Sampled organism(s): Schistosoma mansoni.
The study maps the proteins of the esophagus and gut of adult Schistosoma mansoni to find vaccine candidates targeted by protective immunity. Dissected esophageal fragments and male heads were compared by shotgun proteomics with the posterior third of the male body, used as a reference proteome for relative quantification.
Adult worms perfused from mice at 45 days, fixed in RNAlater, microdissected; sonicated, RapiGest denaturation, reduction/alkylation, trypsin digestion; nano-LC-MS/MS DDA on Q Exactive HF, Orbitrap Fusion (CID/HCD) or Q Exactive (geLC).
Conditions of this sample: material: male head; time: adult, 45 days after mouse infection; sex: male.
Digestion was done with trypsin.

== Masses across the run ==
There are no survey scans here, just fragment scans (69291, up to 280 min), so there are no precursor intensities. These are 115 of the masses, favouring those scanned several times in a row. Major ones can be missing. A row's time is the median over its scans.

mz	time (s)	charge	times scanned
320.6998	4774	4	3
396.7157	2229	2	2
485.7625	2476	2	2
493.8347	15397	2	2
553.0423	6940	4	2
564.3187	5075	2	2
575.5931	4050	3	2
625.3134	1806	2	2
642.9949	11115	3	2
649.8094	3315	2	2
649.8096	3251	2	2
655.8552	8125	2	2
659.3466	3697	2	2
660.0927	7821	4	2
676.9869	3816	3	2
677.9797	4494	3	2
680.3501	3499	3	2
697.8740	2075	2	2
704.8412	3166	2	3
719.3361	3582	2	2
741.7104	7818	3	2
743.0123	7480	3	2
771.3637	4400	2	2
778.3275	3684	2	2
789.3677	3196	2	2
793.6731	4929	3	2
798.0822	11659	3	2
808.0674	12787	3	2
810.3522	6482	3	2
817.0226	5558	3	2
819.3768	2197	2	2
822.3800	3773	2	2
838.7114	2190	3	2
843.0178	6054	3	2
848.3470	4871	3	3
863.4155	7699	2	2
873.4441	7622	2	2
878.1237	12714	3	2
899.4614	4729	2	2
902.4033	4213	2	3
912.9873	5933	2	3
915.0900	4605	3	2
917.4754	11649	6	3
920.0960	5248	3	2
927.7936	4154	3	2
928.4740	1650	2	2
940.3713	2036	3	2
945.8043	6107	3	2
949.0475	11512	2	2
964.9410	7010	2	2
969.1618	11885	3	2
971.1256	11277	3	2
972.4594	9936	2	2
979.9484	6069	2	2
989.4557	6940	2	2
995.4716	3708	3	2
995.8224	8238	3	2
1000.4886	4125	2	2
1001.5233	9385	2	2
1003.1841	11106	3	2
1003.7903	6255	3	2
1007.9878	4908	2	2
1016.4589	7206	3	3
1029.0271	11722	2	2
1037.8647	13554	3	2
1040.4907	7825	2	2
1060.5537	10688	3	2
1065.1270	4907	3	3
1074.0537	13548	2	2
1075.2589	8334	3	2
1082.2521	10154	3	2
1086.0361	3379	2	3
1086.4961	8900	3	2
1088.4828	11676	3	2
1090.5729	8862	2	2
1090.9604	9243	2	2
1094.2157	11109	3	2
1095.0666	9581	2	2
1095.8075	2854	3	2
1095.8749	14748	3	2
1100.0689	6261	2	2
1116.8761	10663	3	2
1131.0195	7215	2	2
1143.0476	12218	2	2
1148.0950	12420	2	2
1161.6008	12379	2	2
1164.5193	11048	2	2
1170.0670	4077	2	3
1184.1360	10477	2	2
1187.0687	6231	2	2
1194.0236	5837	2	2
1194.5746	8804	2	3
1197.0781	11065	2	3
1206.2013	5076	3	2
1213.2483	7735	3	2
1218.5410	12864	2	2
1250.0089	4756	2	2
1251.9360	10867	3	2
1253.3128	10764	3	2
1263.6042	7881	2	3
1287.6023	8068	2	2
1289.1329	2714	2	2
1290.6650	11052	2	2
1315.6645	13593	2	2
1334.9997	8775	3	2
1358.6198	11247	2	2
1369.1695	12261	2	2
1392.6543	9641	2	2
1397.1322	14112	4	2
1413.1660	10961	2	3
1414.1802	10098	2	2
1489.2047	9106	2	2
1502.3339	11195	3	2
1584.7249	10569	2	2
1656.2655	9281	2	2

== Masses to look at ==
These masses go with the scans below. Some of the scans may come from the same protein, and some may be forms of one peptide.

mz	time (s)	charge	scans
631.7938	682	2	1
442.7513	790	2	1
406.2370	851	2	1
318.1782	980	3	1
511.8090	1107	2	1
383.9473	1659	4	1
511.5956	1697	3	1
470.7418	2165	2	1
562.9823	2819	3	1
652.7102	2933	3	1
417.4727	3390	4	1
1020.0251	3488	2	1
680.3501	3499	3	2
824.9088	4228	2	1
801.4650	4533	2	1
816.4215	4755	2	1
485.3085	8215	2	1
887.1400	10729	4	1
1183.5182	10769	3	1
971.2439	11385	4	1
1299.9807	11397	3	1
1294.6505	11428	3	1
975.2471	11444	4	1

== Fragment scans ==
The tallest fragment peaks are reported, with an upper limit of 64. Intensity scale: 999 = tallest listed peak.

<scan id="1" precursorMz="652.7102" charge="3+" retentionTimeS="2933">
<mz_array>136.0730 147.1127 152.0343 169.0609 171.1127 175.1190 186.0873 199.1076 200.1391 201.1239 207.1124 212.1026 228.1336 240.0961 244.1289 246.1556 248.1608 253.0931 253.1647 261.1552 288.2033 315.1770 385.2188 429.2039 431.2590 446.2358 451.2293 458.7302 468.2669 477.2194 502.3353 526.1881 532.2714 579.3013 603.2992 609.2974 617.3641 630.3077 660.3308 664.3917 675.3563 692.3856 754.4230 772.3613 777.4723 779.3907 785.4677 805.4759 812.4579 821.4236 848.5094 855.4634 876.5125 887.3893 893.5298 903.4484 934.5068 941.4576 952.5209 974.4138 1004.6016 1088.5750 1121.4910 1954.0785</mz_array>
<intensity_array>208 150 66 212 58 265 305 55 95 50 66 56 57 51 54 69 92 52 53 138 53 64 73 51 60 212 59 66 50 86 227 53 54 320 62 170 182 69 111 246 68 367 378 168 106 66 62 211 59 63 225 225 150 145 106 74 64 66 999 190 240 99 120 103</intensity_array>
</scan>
Candidates, best first:
1) LRDHGLLAKPTHDTIIR 99%
Interpreted peaks: internal GL (171.1127) | y1 (175.1190) | internal PT (199.1076) | internal AK (200.1391) | internal DH (253.0931) | b2-NH3 (253.1647) | y2 (288.2033) | b3 (385.2188) | y4 (502.3353) | b5 (579.3013) | y5 (617.3641) | a6 (664.3917) | b6-NH3 (675.3563) | b6 (692.3856) | y6 (754.4230) | a7 (777.4723) | b7 (805.4759) | a8 (848.5094) | y7 (855.4634) | b8 (876.5125) | y8-H2O (934.5068) | y8 (952.5209) | b9 (1004.6016)

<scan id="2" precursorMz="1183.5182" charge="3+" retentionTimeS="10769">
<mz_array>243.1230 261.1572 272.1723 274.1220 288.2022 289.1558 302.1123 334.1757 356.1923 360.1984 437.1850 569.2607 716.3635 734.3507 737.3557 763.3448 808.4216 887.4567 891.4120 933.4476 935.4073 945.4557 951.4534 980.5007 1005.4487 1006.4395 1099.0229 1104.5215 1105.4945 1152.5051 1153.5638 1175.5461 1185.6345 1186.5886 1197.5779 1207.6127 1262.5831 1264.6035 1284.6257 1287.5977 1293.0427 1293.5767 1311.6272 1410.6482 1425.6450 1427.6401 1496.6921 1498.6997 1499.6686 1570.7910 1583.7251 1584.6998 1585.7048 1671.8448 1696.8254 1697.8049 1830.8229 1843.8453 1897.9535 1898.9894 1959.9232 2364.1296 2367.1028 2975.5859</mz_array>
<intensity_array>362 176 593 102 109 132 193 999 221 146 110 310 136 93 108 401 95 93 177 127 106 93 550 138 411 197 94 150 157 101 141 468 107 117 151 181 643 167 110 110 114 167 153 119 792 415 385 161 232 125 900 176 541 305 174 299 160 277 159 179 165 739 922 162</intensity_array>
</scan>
Candidates, best first:
1) GIYVWDVEGN[Deamidated]C[Carbamidomethyl]YMDFLSAYSAVNQGHC[Carbamidomethyl]HPR with an M+2 precursor 65%
2) GIYVWDVEGNC[Carbamidomethyl]YMDFLSAYSAVNQGHC[Carbamidomethyl]HPR with an M+3 precursor 25%
Either deamidation, or the instrument picked a heavier isotope.
Interpreted peaks, taking the likeliest candidate: y2 (272.1723) | internal WD (302.1123) | b3 (334.1757) | y4 (569.2607) | b6 (734.3507) | y6 (763.3448) | y7 (891.4120) | y8 (1005.4487) | y9 (1104.5215) | y10 (1175.5461) | y11 (1262.5831) | y22++ (1293.0427) | y12 (1425.6450) | y13 (1496.6921) | y14 (1583.7251) | y15 (1696.8254) | y16 (1843.8453)

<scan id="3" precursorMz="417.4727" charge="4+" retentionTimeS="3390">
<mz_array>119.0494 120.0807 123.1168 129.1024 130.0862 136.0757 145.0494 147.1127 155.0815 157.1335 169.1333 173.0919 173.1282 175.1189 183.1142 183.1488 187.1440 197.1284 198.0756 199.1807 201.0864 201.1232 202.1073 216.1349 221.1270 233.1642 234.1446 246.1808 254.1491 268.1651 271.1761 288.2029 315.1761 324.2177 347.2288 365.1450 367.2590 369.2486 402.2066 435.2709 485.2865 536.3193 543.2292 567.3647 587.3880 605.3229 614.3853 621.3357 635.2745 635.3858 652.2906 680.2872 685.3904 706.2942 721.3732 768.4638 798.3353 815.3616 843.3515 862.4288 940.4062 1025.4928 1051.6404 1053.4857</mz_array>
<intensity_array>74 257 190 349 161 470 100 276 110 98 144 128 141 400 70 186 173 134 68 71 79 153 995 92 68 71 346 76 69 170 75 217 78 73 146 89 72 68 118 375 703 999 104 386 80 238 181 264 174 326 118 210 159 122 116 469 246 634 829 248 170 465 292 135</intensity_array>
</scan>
Candidates, best first:
1) YGAHNYHPLPVALSK 99%
Interpreted peaks: y1-H2O (129.1024) | y1-NH3 (130.0862) | immonium Y (136.0757) | y1 (147.1127) | y4-NH3++ (201.1232) | y2-H2O (216.1349) | y2 (234.1446) | internal PVA (268.1651) | y3 (347.2288) | b5 (543.2292) | y6 (614.3853) | b6 (706.2942) | a7 (815.3616) | b7 (843.3515) | b8 (940.4062) | a9 (1025.4928) | b9 (1053.4857)

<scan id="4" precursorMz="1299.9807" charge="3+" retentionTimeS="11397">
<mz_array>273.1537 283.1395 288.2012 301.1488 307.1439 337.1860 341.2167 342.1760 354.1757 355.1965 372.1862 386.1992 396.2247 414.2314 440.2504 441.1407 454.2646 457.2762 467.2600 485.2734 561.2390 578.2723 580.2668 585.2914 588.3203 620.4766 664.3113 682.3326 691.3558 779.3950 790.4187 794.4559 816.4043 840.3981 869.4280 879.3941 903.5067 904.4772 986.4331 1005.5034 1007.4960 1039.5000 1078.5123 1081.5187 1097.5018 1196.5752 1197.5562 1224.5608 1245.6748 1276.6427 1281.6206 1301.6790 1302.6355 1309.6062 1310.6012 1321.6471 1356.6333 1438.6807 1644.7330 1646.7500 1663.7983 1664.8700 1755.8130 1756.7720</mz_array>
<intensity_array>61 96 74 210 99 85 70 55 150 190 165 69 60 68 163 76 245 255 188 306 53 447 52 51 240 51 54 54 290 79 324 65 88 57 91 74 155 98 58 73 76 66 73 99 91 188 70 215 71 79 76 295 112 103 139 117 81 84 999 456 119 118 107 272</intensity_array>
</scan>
Candidates, best first:
1) ALSGGVLPVSAVLADDSVM[Oxidation]LTIQPGEHGSTYGGNPLAC[Carbamidomethyl]K 60%
Interpreted peaks: internal QPG (283.1395) | internal SGGV (301.1488) | y2 (307.1439) | internal PVSA (355.1965) | b5 (386.1992) | internal IQPG (396.2247) | internal TIQP (440.2504) | internal PVSAV (454.2646) | a6 (457.2762) | b6-H2O (467.2600) | b6 (485.2734) | y5 (588.3203) | y8 (816.4043) | y12 (1224.5608) | y16 (1644.7330)

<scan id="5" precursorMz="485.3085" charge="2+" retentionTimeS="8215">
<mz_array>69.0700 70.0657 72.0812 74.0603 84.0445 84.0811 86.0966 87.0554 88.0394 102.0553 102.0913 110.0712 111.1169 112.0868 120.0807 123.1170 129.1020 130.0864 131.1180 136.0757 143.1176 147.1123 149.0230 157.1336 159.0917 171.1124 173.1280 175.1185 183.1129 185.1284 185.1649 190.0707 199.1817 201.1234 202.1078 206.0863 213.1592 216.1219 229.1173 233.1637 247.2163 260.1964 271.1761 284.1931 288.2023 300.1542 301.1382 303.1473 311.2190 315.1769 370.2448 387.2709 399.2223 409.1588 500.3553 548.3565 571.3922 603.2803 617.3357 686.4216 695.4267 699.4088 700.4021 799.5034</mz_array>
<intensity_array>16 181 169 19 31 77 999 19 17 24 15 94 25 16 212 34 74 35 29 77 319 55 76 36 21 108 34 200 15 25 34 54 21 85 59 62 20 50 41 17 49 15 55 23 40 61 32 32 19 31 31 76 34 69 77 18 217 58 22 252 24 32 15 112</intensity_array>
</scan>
Candidates, best first:
1) GLLN[Deamidated]AIVIR 99%
Interpreted peaks: immonium V (72.0812) | immonium L/I (86.0966) | immonium R-NH3 (112.0868) | a2 (143.1176) | internal AI-CO (157.1336) | b2 (171.1124) | y1 (175.1185) | internal AI (185.1284) | internal IV-CO (185.1649) | internal LN[Deamidated]-CO (201.1234) | internal IV (213.1592) | internal LN[Deamidated] (229.1173) | y2-NH3 (271.1761) | b3 (284.1931) | y2 (288.2023) | internal LN[Deamidated]A (300.1542) | y3-NH3 (370.2448) | y3 (387.2709) | b4 (399.2223) | y4 (500.3553) | y5 (571.3922) | y6 (686.4216) | y7 (799.5034)

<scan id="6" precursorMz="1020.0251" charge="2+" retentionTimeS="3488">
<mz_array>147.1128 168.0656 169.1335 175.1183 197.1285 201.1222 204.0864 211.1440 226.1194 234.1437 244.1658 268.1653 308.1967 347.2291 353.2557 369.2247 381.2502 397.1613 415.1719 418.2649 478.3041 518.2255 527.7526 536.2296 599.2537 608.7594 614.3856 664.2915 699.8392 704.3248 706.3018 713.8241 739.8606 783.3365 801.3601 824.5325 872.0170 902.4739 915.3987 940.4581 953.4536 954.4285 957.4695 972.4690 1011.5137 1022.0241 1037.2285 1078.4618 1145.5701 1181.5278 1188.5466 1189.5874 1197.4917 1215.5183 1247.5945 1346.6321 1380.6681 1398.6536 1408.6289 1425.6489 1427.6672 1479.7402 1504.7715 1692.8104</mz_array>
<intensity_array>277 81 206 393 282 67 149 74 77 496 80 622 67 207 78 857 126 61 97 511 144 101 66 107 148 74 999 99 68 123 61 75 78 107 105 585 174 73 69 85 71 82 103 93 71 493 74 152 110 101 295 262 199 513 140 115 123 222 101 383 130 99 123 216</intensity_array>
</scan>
Compared with scan 3, the neutral mass is about 372.17 Da heavier. Shared peaks include scan 3's y1, y2, y3 and y6. Moved by the same mass: that scan's b5 to 915.3987 (b8 here), b6 to 1078.4618 (b9 here), b7 to 1215.5183 (b10 here), b9 to 1425.6489 (b12 here).
Candidates, best first:
1) EDKYGAHNYHPLPVALSK 99%
Interpreted peaks: y1 (147.1128) | internal PV-CO (169.1335) | internal PV (197.1285) | internal LS (201.1222) | internal PL (211.1440) | y2 (234.1437) | internal PVA (268.1653) | internal PLP (308.1967) | y3 (347.2291) | internal LPVA (381.2502) | internal HNY (415.1719) | y4 (418.2649) | internal PLPVA (478.3041) | b4-H2O (518.2255) | b4 (536.2296) | b10-H2O++ (599.2537) | y6 (614.3856) | b6 (664.2915) | b12-H2O++ (704.3248) | b7-H2O (783.3365) | b7 (801.3601) | y8 (824.5325) | b8 (915.3987) | p-NH3++ (1011.5137) | b9 (1078.4618) | b10-H2O (1197.4917) | b10 (1215.5183) | b12-NH3 (1408.6289) | b12 (1425.6489) | b15 (1692.8104)

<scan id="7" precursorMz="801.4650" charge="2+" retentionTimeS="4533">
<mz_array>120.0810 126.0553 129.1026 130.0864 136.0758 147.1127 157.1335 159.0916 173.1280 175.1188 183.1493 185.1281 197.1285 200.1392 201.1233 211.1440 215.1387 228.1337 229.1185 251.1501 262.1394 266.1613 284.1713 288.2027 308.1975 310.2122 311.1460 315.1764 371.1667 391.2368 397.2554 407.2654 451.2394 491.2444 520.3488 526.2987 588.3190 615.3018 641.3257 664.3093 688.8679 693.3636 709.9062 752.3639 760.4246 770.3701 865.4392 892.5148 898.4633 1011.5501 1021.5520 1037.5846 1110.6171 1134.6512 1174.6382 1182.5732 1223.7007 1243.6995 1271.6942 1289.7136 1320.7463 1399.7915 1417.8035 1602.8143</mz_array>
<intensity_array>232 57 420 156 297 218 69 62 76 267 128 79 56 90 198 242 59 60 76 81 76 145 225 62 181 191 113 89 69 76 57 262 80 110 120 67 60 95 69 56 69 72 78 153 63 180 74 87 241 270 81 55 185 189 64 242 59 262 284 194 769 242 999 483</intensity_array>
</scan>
Candidates, best first:
1) LAPPLVIKEDELHK 99%
Interpreted peaks: y1-H2O (129.1026) | y1-NH3 (130.0864) | y1 (147.1127) | a2 (157.1335) | b2 (185.1281) | y2-H2O (266.1613) | y2 (284.1713) | internal PPL (308.1975) | internal PLV (310.2122) | y3 (397.2554) | internal PPLV (407.2654) | internal PPLVI (520.3488) | y4 (526.2987) | y5 (641.3257) | y6-H2O (752.3639) | y6 (770.3701) | y7 (898.4633) | y8 (1011.5501) | y9 (1110.6171) | y10 (1223.7007) | y11 (1320.7463) | y12-H2O (1399.7915) | y12 (1417.8035)

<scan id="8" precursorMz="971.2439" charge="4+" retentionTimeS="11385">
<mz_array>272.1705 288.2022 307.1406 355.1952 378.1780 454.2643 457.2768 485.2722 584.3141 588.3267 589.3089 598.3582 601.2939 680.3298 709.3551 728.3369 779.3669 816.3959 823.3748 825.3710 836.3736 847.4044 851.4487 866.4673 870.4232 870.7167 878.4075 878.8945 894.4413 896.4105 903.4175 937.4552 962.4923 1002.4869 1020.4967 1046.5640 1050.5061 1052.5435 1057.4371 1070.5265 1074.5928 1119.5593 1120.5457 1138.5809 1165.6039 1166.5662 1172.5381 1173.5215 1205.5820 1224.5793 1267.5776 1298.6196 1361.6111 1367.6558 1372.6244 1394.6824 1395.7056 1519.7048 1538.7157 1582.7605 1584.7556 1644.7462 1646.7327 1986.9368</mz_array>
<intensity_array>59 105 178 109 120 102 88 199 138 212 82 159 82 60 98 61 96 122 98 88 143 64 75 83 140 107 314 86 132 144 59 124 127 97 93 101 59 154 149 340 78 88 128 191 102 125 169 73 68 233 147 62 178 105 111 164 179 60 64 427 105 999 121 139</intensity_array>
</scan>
Candidates, best first:
1) ALSGGVLPVSAVLADDSVMLTIQPGEHGSTYGGNPLAC[Carbamidomethyl]K 90%
Interpreted peaks: y2 (307.1406) | internal PVSA (355.1952) | y3 (378.1780) | internal PVSAV (454.2643) | a6 (457.2768) | b6 (485.2722) | y5 (588.3267) | b7 (598.3582) | y8 (816.3959) | y17-NH3++ (878.4075) | y20++ (1050.5061) | y12 (1224.5793) | y13 (1361.6111) | y16 (1644.7462) | y19 (1986.9368)

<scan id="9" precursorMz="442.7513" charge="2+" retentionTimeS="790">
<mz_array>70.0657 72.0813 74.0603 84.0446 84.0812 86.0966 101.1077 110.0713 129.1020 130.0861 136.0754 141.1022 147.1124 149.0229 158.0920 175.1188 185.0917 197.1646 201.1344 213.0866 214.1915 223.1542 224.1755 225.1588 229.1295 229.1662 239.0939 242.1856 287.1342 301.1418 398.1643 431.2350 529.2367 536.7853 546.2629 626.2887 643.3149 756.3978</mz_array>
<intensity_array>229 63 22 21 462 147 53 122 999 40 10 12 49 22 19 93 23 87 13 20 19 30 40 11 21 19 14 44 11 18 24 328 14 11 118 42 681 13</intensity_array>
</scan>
Candidates, best first:
1) KIPDGQAR 99%
Interpreted peaks: immonium P (70.0657) | immonium Q-NH3 (84.0446) | immonium K-NH3 (84.0812) | immonium L/I (86.0966) | a1 (101.1077) | y1-NH3 (158.0920) | y1 (175.1188) | internal PD-CO (185.0917) | internal PD (213.0866) | a2 (214.1915) | b2-H2O (224.1755) | b2-NH3 (225.1588) | y2-NH3 (229.1295) | b2 (242.1856) | internal PDGQ (398.1643) | y4 (431.2350) | y5-NH3 (529.2367) | y5 (546.2629) | y6-NH3 (626.2887) | y6 (643.3149) | y7 (756.3978)

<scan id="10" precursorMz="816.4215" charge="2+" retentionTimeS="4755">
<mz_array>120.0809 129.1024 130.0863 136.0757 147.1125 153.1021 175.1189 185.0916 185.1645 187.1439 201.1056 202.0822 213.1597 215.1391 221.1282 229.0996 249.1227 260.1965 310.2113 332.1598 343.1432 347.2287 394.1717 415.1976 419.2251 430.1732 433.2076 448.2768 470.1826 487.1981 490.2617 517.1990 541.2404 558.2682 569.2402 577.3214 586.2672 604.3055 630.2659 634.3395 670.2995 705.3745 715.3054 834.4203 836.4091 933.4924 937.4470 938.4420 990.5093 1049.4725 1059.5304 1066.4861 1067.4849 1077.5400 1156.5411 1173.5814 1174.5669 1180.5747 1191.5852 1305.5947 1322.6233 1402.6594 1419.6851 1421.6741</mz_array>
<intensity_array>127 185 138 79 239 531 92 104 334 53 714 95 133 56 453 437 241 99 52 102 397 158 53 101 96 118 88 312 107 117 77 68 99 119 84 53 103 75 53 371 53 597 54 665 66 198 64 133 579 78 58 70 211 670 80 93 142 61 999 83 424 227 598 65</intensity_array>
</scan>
Candidates, best first:
1) VLPMNSGVEAGETSIK 99%
Interpreted peaks: y1-H2O (129.1024) | y1-NH3 (130.0863) | y1 (147.1125) | a2 (185.1645) | internal PM-CO (201.1056) | internal NS (202.0822) | b2 (213.1597) | internal PM (229.0996) | y2 (260.1965) | b3 (310.2113) | internal PMN (343.1432) | y3 (347.2287) | internal PMNS (430.1732) | y4 (448.2768) | internal PMNSG (487.1981) | y5 (577.3214) | internal PMNSGV (586.2672) | y6 (634.3395) | y7 (705.3745) | y8 (834.4203) | y9 (933.4924) | y10 (990.5093) | y11-H2O (1059.5304) | y11 (1077.5400) | y12-H2O (1173.5814) | y12-NH3 (1174.5669) | y12 (1191.5852) | y13-NH3 (1305.5947) | y13 (1322.6233) | y14-NH3 (1402.6594) | y14 (1419.6851)
Likely also present: TFTTIETMTNANSAK (2+, m/z 815.39): b2 (249.1227) | y4 (419.2251) | y5 (490.2617) | y6 (604.3055) | y10 (1066.4861)

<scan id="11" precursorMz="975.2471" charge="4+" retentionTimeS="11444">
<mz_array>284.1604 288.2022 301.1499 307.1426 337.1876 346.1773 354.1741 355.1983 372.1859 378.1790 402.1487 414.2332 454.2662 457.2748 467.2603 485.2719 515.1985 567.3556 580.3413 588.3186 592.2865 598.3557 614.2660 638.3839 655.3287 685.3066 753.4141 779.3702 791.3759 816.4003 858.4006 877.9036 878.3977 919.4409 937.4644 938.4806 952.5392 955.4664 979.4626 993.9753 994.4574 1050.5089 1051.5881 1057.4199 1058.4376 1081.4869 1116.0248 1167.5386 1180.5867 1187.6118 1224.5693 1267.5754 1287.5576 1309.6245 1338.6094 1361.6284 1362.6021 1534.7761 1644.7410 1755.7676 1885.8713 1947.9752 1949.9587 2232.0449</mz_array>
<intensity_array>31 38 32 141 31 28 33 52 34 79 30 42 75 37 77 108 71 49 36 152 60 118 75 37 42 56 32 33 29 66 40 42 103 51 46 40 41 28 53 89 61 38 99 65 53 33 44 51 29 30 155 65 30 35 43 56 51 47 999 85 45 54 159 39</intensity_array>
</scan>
Against scan 8, the neutral mass is about 16.01 Da heavier. Shared peaks include that scan's y2, y3, y5, y8, y12, y13, y16 and y20++.
Candidates, best first:
1) ALSGGVLPVSAVLADDSVM[Oxidation]LTIQPGEHGSTYGGNPLAC[Carbamidomethyl]K 90%
Interpreted peaks: internal PVS (284.1604) | internal SGGV (301.1499) | y2 (307.1426) | internal PVSA (355.1983) | y3 (378.1790) | internal PVSAV (454.2662) | a6 (457.2748) | b6-H2O (467.2603) | b6 (485.2719) | b7-H2O (580.3413) | y5 (588.3186) | b7 (598.3557) | y8 (816.4003) | y17-H2O++ (877.9036) | y17-NH3++ (878.3977) | b11 (952.5392) | y9 (979.4626) | y19++ (993.9753) | y20++ (1050.5089) | y11 (1167.5386) | y12 (1224.5693) | y13 (1361.6284) | y16 (1644.7410) | y17-NH3 (1755.7676) | y18 (1885.8713)

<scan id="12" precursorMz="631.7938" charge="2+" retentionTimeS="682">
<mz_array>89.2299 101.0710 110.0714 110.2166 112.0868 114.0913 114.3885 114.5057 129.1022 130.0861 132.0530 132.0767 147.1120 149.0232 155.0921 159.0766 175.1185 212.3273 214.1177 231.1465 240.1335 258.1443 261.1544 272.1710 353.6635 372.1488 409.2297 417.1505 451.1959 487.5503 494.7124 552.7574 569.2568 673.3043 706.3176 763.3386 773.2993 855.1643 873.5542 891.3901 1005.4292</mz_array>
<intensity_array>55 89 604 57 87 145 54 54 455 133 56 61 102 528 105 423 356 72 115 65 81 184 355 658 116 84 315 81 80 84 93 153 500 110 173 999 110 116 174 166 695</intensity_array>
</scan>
Candidates, best first:
1) SAVNQGHC[Carbamidomethyl]HPR 99%
Interpreted peaks: immonium Q (101.0710) | immonium H (110.0714) | immonium R-NH3 (112.0868) | b2 (159.0766) | y1 (175.1185) | internal VN (214.1177) | b3-H2O (240.1335) | b3 (258.1443) | y2 (272.1710) | y5++ (353.6635) | y3 (409.2297) | y8-NH3++ (494.7124) | y9++ (552.7574) | y4 (569.2568) | y5 (706.3176) | y6 (763.3386) | y7 (891.3901)

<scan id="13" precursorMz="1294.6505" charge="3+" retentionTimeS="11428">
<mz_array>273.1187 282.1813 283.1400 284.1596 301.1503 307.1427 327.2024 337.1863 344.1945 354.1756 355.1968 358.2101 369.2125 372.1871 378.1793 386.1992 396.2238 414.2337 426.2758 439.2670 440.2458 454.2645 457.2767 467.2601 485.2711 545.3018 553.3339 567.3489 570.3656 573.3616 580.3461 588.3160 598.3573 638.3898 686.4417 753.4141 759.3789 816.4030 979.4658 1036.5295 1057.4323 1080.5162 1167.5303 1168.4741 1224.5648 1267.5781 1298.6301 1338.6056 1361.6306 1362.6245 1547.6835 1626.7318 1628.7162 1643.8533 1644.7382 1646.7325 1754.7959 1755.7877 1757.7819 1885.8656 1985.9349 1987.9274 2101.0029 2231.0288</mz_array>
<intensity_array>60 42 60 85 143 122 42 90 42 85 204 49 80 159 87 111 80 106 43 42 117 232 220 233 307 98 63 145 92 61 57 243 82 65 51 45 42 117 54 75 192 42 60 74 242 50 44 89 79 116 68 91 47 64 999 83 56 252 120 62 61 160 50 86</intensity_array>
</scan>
The same neutral mass as scan 8, at another charge. The peaks in common include scan 8's b7, y2, y3, y5, y8, y12, y13 and y16.
Candidates, best first:
1) ALSGGVLPVSAVLADDSVMLTIQPGEHGSTYGGNPLAC[Carbamidomethyl]K 90%
Interpreted peaks: internal PLA (282.1813) | internal QPG (283.1400) | internal PVS (284.1596) | internal SGGV (301.1503) | y2 (307.1427) | internal GGVL (327.2024) | internal PVSA (355.1968) | a5 (358.2101) | y3 (378.1793) | b5 (386.1992) | internal IQPG (396.2238) | internal TIQP (440.2458) | internal PVSAV (454.2645) | a6 (457.2767) | b6-H2O (467.2601) | b6 (485.2711) | internal PVSAVL (567.3489) | b7-H2O (580.3461) | y5 (588.3160) | b7 (598.3573) | y7 (759.3789) | y8 (816.4030) | y9 (979.4658) | y10 (1080.5162) | y11 (1167.5303) | y12 (1224.5648) | y13 (1361.6306) | y13 isotope (1362.6245) | y15 (1547.6835) | y16-H2O (1626.7318) | y16 (1644.7382) | y17-H2O (1754.7959) | y17-NH3 (1755.7877) | y18 (1885.8656) | y21 (2231.0288)

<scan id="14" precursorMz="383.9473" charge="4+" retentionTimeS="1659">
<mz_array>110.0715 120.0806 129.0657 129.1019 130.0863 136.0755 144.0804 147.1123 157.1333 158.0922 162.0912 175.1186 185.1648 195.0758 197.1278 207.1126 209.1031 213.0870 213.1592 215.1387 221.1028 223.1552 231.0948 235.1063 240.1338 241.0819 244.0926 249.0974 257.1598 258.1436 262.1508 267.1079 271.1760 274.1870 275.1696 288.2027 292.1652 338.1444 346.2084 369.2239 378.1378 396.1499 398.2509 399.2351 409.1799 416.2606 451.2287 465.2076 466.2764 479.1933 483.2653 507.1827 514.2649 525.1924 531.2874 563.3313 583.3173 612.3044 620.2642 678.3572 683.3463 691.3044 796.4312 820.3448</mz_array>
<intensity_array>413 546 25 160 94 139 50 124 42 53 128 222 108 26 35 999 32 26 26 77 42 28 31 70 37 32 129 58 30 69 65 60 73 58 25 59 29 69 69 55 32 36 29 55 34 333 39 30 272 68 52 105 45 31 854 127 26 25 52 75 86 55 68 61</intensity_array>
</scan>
Candidates, best first:
1) VLEEEHLAEHAQK 99%
Interpreted peaks: immonium H (110.0715) | y1-H2O (129.1019) | y1-NH3 (130.0863) | y1 (147.1123) | a2 (185.1648) | b2 (213.1592) | y2-H2O (257.1598) | y2-NH3 (258.1436) | y2 (275.1696) | y3 (346.2084) | y4 (483.2653) | y5 (612.3044) | y6 (683.3463) | y7 (796.4312)

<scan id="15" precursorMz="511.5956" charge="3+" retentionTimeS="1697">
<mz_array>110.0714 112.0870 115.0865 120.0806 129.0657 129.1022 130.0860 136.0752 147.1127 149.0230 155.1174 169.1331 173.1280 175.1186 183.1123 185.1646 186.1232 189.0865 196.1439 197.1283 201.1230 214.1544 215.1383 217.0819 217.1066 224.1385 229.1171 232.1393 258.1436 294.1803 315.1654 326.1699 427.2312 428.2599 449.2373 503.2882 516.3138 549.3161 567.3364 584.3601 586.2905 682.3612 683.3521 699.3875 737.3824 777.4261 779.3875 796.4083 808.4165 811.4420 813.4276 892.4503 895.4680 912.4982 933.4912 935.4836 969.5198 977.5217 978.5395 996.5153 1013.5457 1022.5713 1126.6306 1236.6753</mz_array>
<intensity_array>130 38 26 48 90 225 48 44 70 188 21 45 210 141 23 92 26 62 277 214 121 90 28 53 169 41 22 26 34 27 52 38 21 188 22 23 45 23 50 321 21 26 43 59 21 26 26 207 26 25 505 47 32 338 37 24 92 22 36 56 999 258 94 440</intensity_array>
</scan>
Candidates, best first:
1) VLEEEHLAEHAQK 90%
Interpreted peaks: immonium H (110.0714) | y1-H2O (129.1022) | y1-NH3 (130.0860) | y1 (147.1127) | a2 (185.1646) | y2-NH3 (258.1436) | y6 (683.3521) | y8 (933.4912)

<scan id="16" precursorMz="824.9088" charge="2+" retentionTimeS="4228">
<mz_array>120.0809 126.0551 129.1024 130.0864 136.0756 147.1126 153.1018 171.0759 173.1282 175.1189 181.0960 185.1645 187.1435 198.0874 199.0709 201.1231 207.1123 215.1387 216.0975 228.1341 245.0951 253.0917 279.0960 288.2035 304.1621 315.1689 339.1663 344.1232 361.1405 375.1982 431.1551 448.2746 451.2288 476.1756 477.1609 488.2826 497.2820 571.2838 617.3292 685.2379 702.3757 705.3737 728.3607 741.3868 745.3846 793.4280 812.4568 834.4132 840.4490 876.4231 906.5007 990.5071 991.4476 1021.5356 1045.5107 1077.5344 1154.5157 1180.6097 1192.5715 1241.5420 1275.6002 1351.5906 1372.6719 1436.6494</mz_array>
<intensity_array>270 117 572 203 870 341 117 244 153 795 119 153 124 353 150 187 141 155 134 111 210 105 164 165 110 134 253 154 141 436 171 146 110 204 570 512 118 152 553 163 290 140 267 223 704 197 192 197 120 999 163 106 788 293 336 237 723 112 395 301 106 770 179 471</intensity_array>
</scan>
Relative to scan 10, the neutral mass is about 16.97 Da heavier. Recurring here: scan 10's y1, y4, y7, y8, y10 and y11. Moved by the same mass: scan 10's y14 to 1436.6494.
Candidates, best first:
1) VLPM[Oxidation]N[Deamidated]SGVEAGETSIK 90%
Interpreted peaks: y1-H2O (129.1024) | y1-NH3 (130.0864) | y1 (147.1126) | a2 (185.1645) | y4 (448.2746) | y7 (705.3737) | y8 (834.4132) | y10 (990.5071) | y11 (1077.5344) | y12 (1192.5715) | y13-CH4SO (1275.6002) | y14 (1436.6494)

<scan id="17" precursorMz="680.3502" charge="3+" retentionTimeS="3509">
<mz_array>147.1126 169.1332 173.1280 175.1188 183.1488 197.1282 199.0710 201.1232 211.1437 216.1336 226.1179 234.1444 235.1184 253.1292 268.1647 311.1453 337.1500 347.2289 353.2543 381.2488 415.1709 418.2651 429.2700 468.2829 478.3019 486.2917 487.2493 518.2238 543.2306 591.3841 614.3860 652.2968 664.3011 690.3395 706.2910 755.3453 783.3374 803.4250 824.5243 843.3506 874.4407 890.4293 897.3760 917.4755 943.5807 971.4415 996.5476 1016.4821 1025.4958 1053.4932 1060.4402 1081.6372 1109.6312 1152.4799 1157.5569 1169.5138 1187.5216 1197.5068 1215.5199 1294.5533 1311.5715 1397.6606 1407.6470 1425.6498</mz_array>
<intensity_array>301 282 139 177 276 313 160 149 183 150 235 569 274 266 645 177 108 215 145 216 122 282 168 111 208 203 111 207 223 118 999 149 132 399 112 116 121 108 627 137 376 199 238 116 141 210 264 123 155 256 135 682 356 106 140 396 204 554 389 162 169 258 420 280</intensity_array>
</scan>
The same neutral mass as scan 6, at another charge and at about the same time. Shared peaks include scan 6's b10, b12, y1, y2, y3, y4, y6 and y8.
Candidates, best first:
1) EDKYGAHNYHPLPVALSK 90%
Interpreted peaks: y1 (147.1126) | y4-NH3++ (201.1232) | y2-H2O (216.1336) | y2 (234.1444) | internal PVA (268.1647) | y3 (347.2289) | internal LPVA (381.2488) | internal HNY (415.1709) | y4 (418.2651) | internal PVALS (468.2829) | internal PLPVA (478.3019) | b4-H2O (518.2238) | internal PLPVAL (591.3841) | y6 (614.3860) | b7-H2O (783.3374) | y8 (824.5243) | b8-H2O (897.3760) | y9-H2O (943.5807) | b9-H2O (1060.4402) | a10 (1187.5216) | b10-H2O (1197.5068) | b10 (1215.5199) | b11-H2O (1294.5533) | a12 (1397.6606) | b12-H2O (1407.6470) | b12 (1425.6498)

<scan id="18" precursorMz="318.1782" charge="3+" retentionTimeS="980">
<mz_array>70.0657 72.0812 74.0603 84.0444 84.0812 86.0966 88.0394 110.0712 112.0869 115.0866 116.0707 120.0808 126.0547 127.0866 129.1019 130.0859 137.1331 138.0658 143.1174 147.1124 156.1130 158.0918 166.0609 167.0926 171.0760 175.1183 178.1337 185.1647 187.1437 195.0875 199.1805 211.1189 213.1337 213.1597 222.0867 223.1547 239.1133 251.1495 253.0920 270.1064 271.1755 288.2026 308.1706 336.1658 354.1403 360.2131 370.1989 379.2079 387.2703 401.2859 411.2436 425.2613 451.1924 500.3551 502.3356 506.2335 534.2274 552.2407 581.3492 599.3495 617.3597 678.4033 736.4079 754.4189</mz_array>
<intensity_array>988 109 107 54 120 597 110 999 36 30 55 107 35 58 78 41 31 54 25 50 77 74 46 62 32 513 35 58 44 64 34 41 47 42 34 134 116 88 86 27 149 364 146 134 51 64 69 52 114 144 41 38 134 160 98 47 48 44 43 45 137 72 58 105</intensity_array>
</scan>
Against scan 1, the neutral mass is about 1003.60 Da lighter. The peaks in common include that scan's y1, y2, y4, y5 and y6.
Candidates, best first:
1) PTHDTIIR 99%
Interpreted peaks: immonium P (70.0657) | immonium T (74.0603) | immonium L/I (86.0966) | immonium D (88.0394) | immonium H (110.0712) | immonium R-NH3 (112.0869) | y1-NH3 (158.0918) | y1 (175.1183) | internal TH-CO (211.1189) | internal TH (239.1133) | internal HD (253.0920) | y2-NH3 (271.1755) | y2 (288.2026) | a3 (308.1706) | b3 (336.1658) | internal THD (354.1403) | y3 (401.2859) | b4 (451.1924) | y4 (502.3356) | b5-H2O (534.2274) | b5 (552.2407) | y5-H2O (599.3495) | y5 (617.3597) | y6-H2O (736.4079) | y6 (754.4189)

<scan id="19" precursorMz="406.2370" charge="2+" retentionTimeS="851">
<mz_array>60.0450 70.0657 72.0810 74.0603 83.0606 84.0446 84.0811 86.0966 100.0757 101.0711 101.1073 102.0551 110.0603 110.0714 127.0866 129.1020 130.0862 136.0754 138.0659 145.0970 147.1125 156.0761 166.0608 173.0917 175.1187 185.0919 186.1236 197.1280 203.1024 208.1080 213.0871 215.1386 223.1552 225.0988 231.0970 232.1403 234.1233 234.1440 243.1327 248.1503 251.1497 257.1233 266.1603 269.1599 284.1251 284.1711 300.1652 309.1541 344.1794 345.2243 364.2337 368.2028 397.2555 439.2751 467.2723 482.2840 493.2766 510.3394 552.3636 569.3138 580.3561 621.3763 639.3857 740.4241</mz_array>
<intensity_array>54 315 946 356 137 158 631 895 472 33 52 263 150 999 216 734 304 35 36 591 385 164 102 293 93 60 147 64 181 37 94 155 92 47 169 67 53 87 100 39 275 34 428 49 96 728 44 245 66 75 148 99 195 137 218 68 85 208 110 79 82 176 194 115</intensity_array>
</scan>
Candidates, best first:
1) ATEIIHK 99%
Interpreted peaks: immonium T (74.0603) | immonium E-H2O (84.0446) | immonium K-NH3 (84.0811) | immonium L/I (86.0966) | immonium K (101.1073) | immonium E (102.0551) | immonium H (110.0714) | y1-H2O (129.1020) | y1-NH3 (130.0862) | a2 (145.0970) | y1 (147.1125) | b2 (173.0917) | y2-H2O (266.1603) | b3-H2O (284.1251) | y2 (284.1711) | internal TEI (344.1794) | internal IIH (364.2337) | y3 (397.2555) | internal EIIH (493.2766) | y4 (510.3394) | y5-H2O (621.3763) | y5 (639.3857) | y6 (740.4241)

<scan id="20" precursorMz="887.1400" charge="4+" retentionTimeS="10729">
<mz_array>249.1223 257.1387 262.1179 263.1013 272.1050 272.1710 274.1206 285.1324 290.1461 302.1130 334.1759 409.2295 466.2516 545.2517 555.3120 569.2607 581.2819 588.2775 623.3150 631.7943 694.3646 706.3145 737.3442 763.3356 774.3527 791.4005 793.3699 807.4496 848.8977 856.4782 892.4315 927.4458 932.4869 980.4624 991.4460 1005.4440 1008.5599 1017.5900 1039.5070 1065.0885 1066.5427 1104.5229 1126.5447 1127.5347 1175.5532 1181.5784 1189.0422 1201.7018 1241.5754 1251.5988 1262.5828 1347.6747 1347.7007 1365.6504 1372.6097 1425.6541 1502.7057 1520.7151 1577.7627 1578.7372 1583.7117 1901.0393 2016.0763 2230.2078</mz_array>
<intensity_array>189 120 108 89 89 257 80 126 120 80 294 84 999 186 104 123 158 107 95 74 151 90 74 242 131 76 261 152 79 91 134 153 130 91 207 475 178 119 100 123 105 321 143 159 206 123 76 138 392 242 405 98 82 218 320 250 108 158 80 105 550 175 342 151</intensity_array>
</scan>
Relative to scan 12, this peptide measures about 2282.96 Da heavier. Recurring here: that scan's y2, y3, y4, y5 and y6.
Candidates, best first:
1) GIYVWDVEGNC[Carbamidomethyl]YMDFLSAYSAVNQGHC[Carbamidomethyl]HPR 90%
Interpreted peaks: y2 (272.1710) | y4++ (285.1324) | b3 (334.1759) | y3 (409.2295) | y4 (569.2607) | y10++ (588.2775) | y11++ (631.7943) | y5 (706.3145) | y6 (763.3356) | y15++ (848.8977) | y8 (1005.4440) | y9 (1104.5229) | y10 (1175.5532) | y11 (1262.5828) | y12 (1425.6541) | y14 (1583.7117)

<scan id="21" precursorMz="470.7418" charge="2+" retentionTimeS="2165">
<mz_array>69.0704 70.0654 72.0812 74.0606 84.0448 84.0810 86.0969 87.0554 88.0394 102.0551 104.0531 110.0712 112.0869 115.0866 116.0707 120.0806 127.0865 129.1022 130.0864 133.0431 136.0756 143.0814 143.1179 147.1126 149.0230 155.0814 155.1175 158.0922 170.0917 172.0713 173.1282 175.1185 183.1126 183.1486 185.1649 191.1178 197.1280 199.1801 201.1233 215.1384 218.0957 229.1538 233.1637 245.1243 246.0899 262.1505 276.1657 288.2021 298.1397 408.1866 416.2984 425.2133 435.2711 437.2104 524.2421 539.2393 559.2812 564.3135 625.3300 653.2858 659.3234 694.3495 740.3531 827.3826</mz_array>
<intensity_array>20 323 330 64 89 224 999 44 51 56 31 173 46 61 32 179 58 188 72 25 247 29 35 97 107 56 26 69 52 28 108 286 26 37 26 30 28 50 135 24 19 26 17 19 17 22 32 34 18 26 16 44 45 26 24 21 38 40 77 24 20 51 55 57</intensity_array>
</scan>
Candidates, best first:
1) LSDSIYSR 99%
Interpreted peaks: immonium L/I (86.0969) | immonium D (88.0394) | immonium R-NH3 (112.0869) | immonium Y (136.0756) | y1-NH3 (158.0922) | a2 (173.1282) | y1 (175.1185) | b2-H2O (183.1126) | b2 (201.1233) | y2-NH3 (245.1243) | y2 (262.1505) | b3-H2O (298.1397) | y3-NH3 (408.1866) | y3 (425.2133) | y5 (625.3300) | y6 (740.3531) | y7 (827.3826)

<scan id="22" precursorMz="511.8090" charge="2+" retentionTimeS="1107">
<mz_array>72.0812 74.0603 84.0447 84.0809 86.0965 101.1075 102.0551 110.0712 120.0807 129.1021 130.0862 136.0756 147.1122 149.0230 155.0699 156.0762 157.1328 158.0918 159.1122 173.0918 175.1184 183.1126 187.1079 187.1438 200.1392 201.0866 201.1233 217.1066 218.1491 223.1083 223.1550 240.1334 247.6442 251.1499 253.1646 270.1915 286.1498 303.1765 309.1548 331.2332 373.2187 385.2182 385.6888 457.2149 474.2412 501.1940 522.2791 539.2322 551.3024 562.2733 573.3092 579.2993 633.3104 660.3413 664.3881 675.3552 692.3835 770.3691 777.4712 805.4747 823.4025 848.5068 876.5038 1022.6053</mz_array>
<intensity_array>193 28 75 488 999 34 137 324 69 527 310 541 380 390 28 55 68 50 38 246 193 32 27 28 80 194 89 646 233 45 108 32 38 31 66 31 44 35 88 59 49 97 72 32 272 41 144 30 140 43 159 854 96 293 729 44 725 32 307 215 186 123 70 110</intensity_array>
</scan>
Compared with scan 1, this peptide measures about 933.51 Da lighter. Shared peaks include that scan's b3, b5, b6, b7 and b8.
Candidates, best first:
1) LRDHGLLAK 99%
Interpreted peaks: immonium K-NH3 (84.0809) | immonium L/I (86.0965) | immonium K (101.1075) | immonium H (110.0712) | y1-H2O (129.1021) | y1-NH3 (130.0862) | y1 (147.1122) | y2-H2O (200.1392) | y2-NH3 (201.1233) | y2 (218.1491) | b2-NH3 (253.1646) | b2 (270.1915) | y3 (331.2332) | b3 (385.2182) | b4 (522.2791) | a5 (551.3024) | b5-NH3 (562.2733) | b5 (579.2993) | a6 (664.3881) | b6-NH3 (675.3552) | b6 (692.3835) | a7 (777.4712) | b7 (805.4747) | a8 (848.5068) | b8 (876.5038) | p (1022.6053)

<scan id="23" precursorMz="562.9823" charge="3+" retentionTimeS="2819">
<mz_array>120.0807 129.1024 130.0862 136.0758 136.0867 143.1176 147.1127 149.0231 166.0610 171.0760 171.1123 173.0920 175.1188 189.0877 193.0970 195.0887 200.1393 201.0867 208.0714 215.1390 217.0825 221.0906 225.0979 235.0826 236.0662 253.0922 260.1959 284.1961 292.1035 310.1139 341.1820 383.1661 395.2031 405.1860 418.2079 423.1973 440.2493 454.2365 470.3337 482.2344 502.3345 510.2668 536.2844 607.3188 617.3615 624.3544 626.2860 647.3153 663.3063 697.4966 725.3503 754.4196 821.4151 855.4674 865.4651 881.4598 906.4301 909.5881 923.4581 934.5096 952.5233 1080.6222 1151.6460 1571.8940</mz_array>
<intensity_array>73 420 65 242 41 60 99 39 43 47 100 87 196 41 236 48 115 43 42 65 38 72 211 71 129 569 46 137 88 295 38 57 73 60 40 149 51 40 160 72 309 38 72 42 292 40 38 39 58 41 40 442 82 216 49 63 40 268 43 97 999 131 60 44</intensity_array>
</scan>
Relative to scan 1, this peptide measures about 269.18 Da lighter. Shared peaks include that scan's y1, y4, y5, y6, y7 and y8. Moved by the same mass: that scan's b5 to 310.1139 (b3 here), b6 to 423.1973 (b4 here), b7 to 536.2844 (b5 here), b8 to 607.3188 (b6 here).
Candidates, best first:
1) DHGLLAKPTHDTIIR 99%
Interpreted peaks: internal GL-CO (143.1176) | internal GL (171.1123) | y1 (175.1188) | internal DT-CO (189.0877) | internal HG (195.0887) | internal AK (200.1393) | internal TI (215.1390) | internal DT (217.0825) | a2 (225.0979) | b2-H2O (235.0826) | b2 (253.0922) | internal GLL (284.1961) | b3-H2O (292.1035) | b3 (310.1139) | a4 (395.2031) | b4-H2O (405.1860) | b4 (423.1973) | y4 (502.3345) | b5 (536.2844) | b6 (607.3188) | y5 (617.3615) | y11-NH3++ (624.3544) | y6 (754.4196) | y7 (855.4674) | y8-H2O (934.5096) | y8 (952.5233) | y9 (1080.6222) | y10 (1151.6460) | y14 (1571.8940)

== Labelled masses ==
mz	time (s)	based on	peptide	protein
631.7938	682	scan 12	SAVNQGHC[Carbamidomethyl]HPR	Ornithine aminotransferase (A0A3Q0KBD1)
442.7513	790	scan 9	KIPDGQAR	Ornithine aminotransferase (A0A3Q0KBD1)
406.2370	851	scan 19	ATEIIHK	Ornithine aminotransferase (A0A3Q0KBD1)
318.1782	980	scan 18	PTHDTIIR	Ornithine aminotransferase (A0A3Q0KBD1)
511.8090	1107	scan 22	LRDHGLLAK	Ornithine aminotransferase (A0A3Q0KBD1)
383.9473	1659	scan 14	VLEEEHLAEHAQK	Ornithine aminotransferase (A0A3Q0KBD1)
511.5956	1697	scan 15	VLEEEHLAEHAQK	Ornithine aminotransferase (A0A3Q0KBD1)
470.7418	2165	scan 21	LSDSIYSR	Ornithine aminotransferase (A0A3Q0KBD1)
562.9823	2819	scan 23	DHGLLAKPTHDTIIR	Ornithine aminotransferase (A0A3Q0KBD1)
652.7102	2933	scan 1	LRDHGLLAKPTHDTIIR	Ornithine aminotransferase (A0A3Q0KBD1)
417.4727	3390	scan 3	YGAHNYHPLPVALSK	Ornithine aminotransferase (A0A3Q0KBD1)
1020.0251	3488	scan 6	EDKYGAHNYHPLPVALSK	Ornithine aminotransferase (A0A3Q0KBD1)
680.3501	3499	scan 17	EDKYGAHNYHPLPVALSK	Ornithine aminotransferase (A0A3Q0KBD1)
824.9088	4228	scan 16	VLPM[Oxidation]N[Deamidated]SGVEAGETSIK	Ornithine aminotransferase (A0A3Q0KBD1)
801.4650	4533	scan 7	LAPPLVIKEDELHK	Ornithine aminotransferase (A0A3Q0KBD1)
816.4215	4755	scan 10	VLPMNSGVEAGETSIK	Ornithine aminotransferase (A0A3Q0KBD1)
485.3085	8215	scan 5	GLLN[Deamidated]AIVIR	Ornithine aminotransferase (A0A3Q0KBD1)
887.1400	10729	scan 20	GIYVWDVEGNC[Carbamidomethyl]YMDFLSAYSAVNQGHC[Carbamidomethyl]HPR	Ornithine aminotransferase (A0A3Q0KBD1)
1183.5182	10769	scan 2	GIYVWDVEGN[Deamidated]C[Carbamidomethyl]YMDFLSAYSAVNQGHC[Carbamidomethyl]HPR with an M+2 precursor (uncertain)	Ornithine aminotransferase (A0A3Q0KBD1)
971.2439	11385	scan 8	ALSGGVLPVSAVLADDSVMLTIQPGEHGSTYGGNPLAC[Carbamidomethyl]K	Ornithine aminotransferase (A0A3Q0KBD1)
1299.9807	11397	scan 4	ALSGGVLPVSAVLADDSVM[Oxidation]LTIQPGEHGSTYGGNPLAC[Carbamidomethyl]K (uncertain)	Ornithine aminotransferase (A0A3Q0KBD1), if the peptide is right
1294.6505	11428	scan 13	ALSGGVLPVSAVLADDSVMLTIQPGEHGSTYGGNPLAC[Carbamidomethyl]K	Ornithine aminotransferase (A0A3Q0KBD1)
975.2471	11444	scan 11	ALSGGVLPVSAVLADDSVM[Oxidation]LTIQPGEHGSTYGGNPLAC[Carbamidomethyl]K	Ornithine aminotransferase (A0A3Q0KBD1)

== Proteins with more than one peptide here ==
- Scans 1, 2, 3, 5, 6, 7, 8, 9, 10, 11, 12, 13, 14, 15, 16, 17, 18, 19, 20, 21, 22 and 23: 16 peptides of Ornithine aminotransferase (A0A3Q0KBD1). These scans cover residues 29-54, 67-96, 136-151, 162-169, 293-331, 339-351, 375-383 and 395-432 of its 440 residues. Scan 4 may belong here too.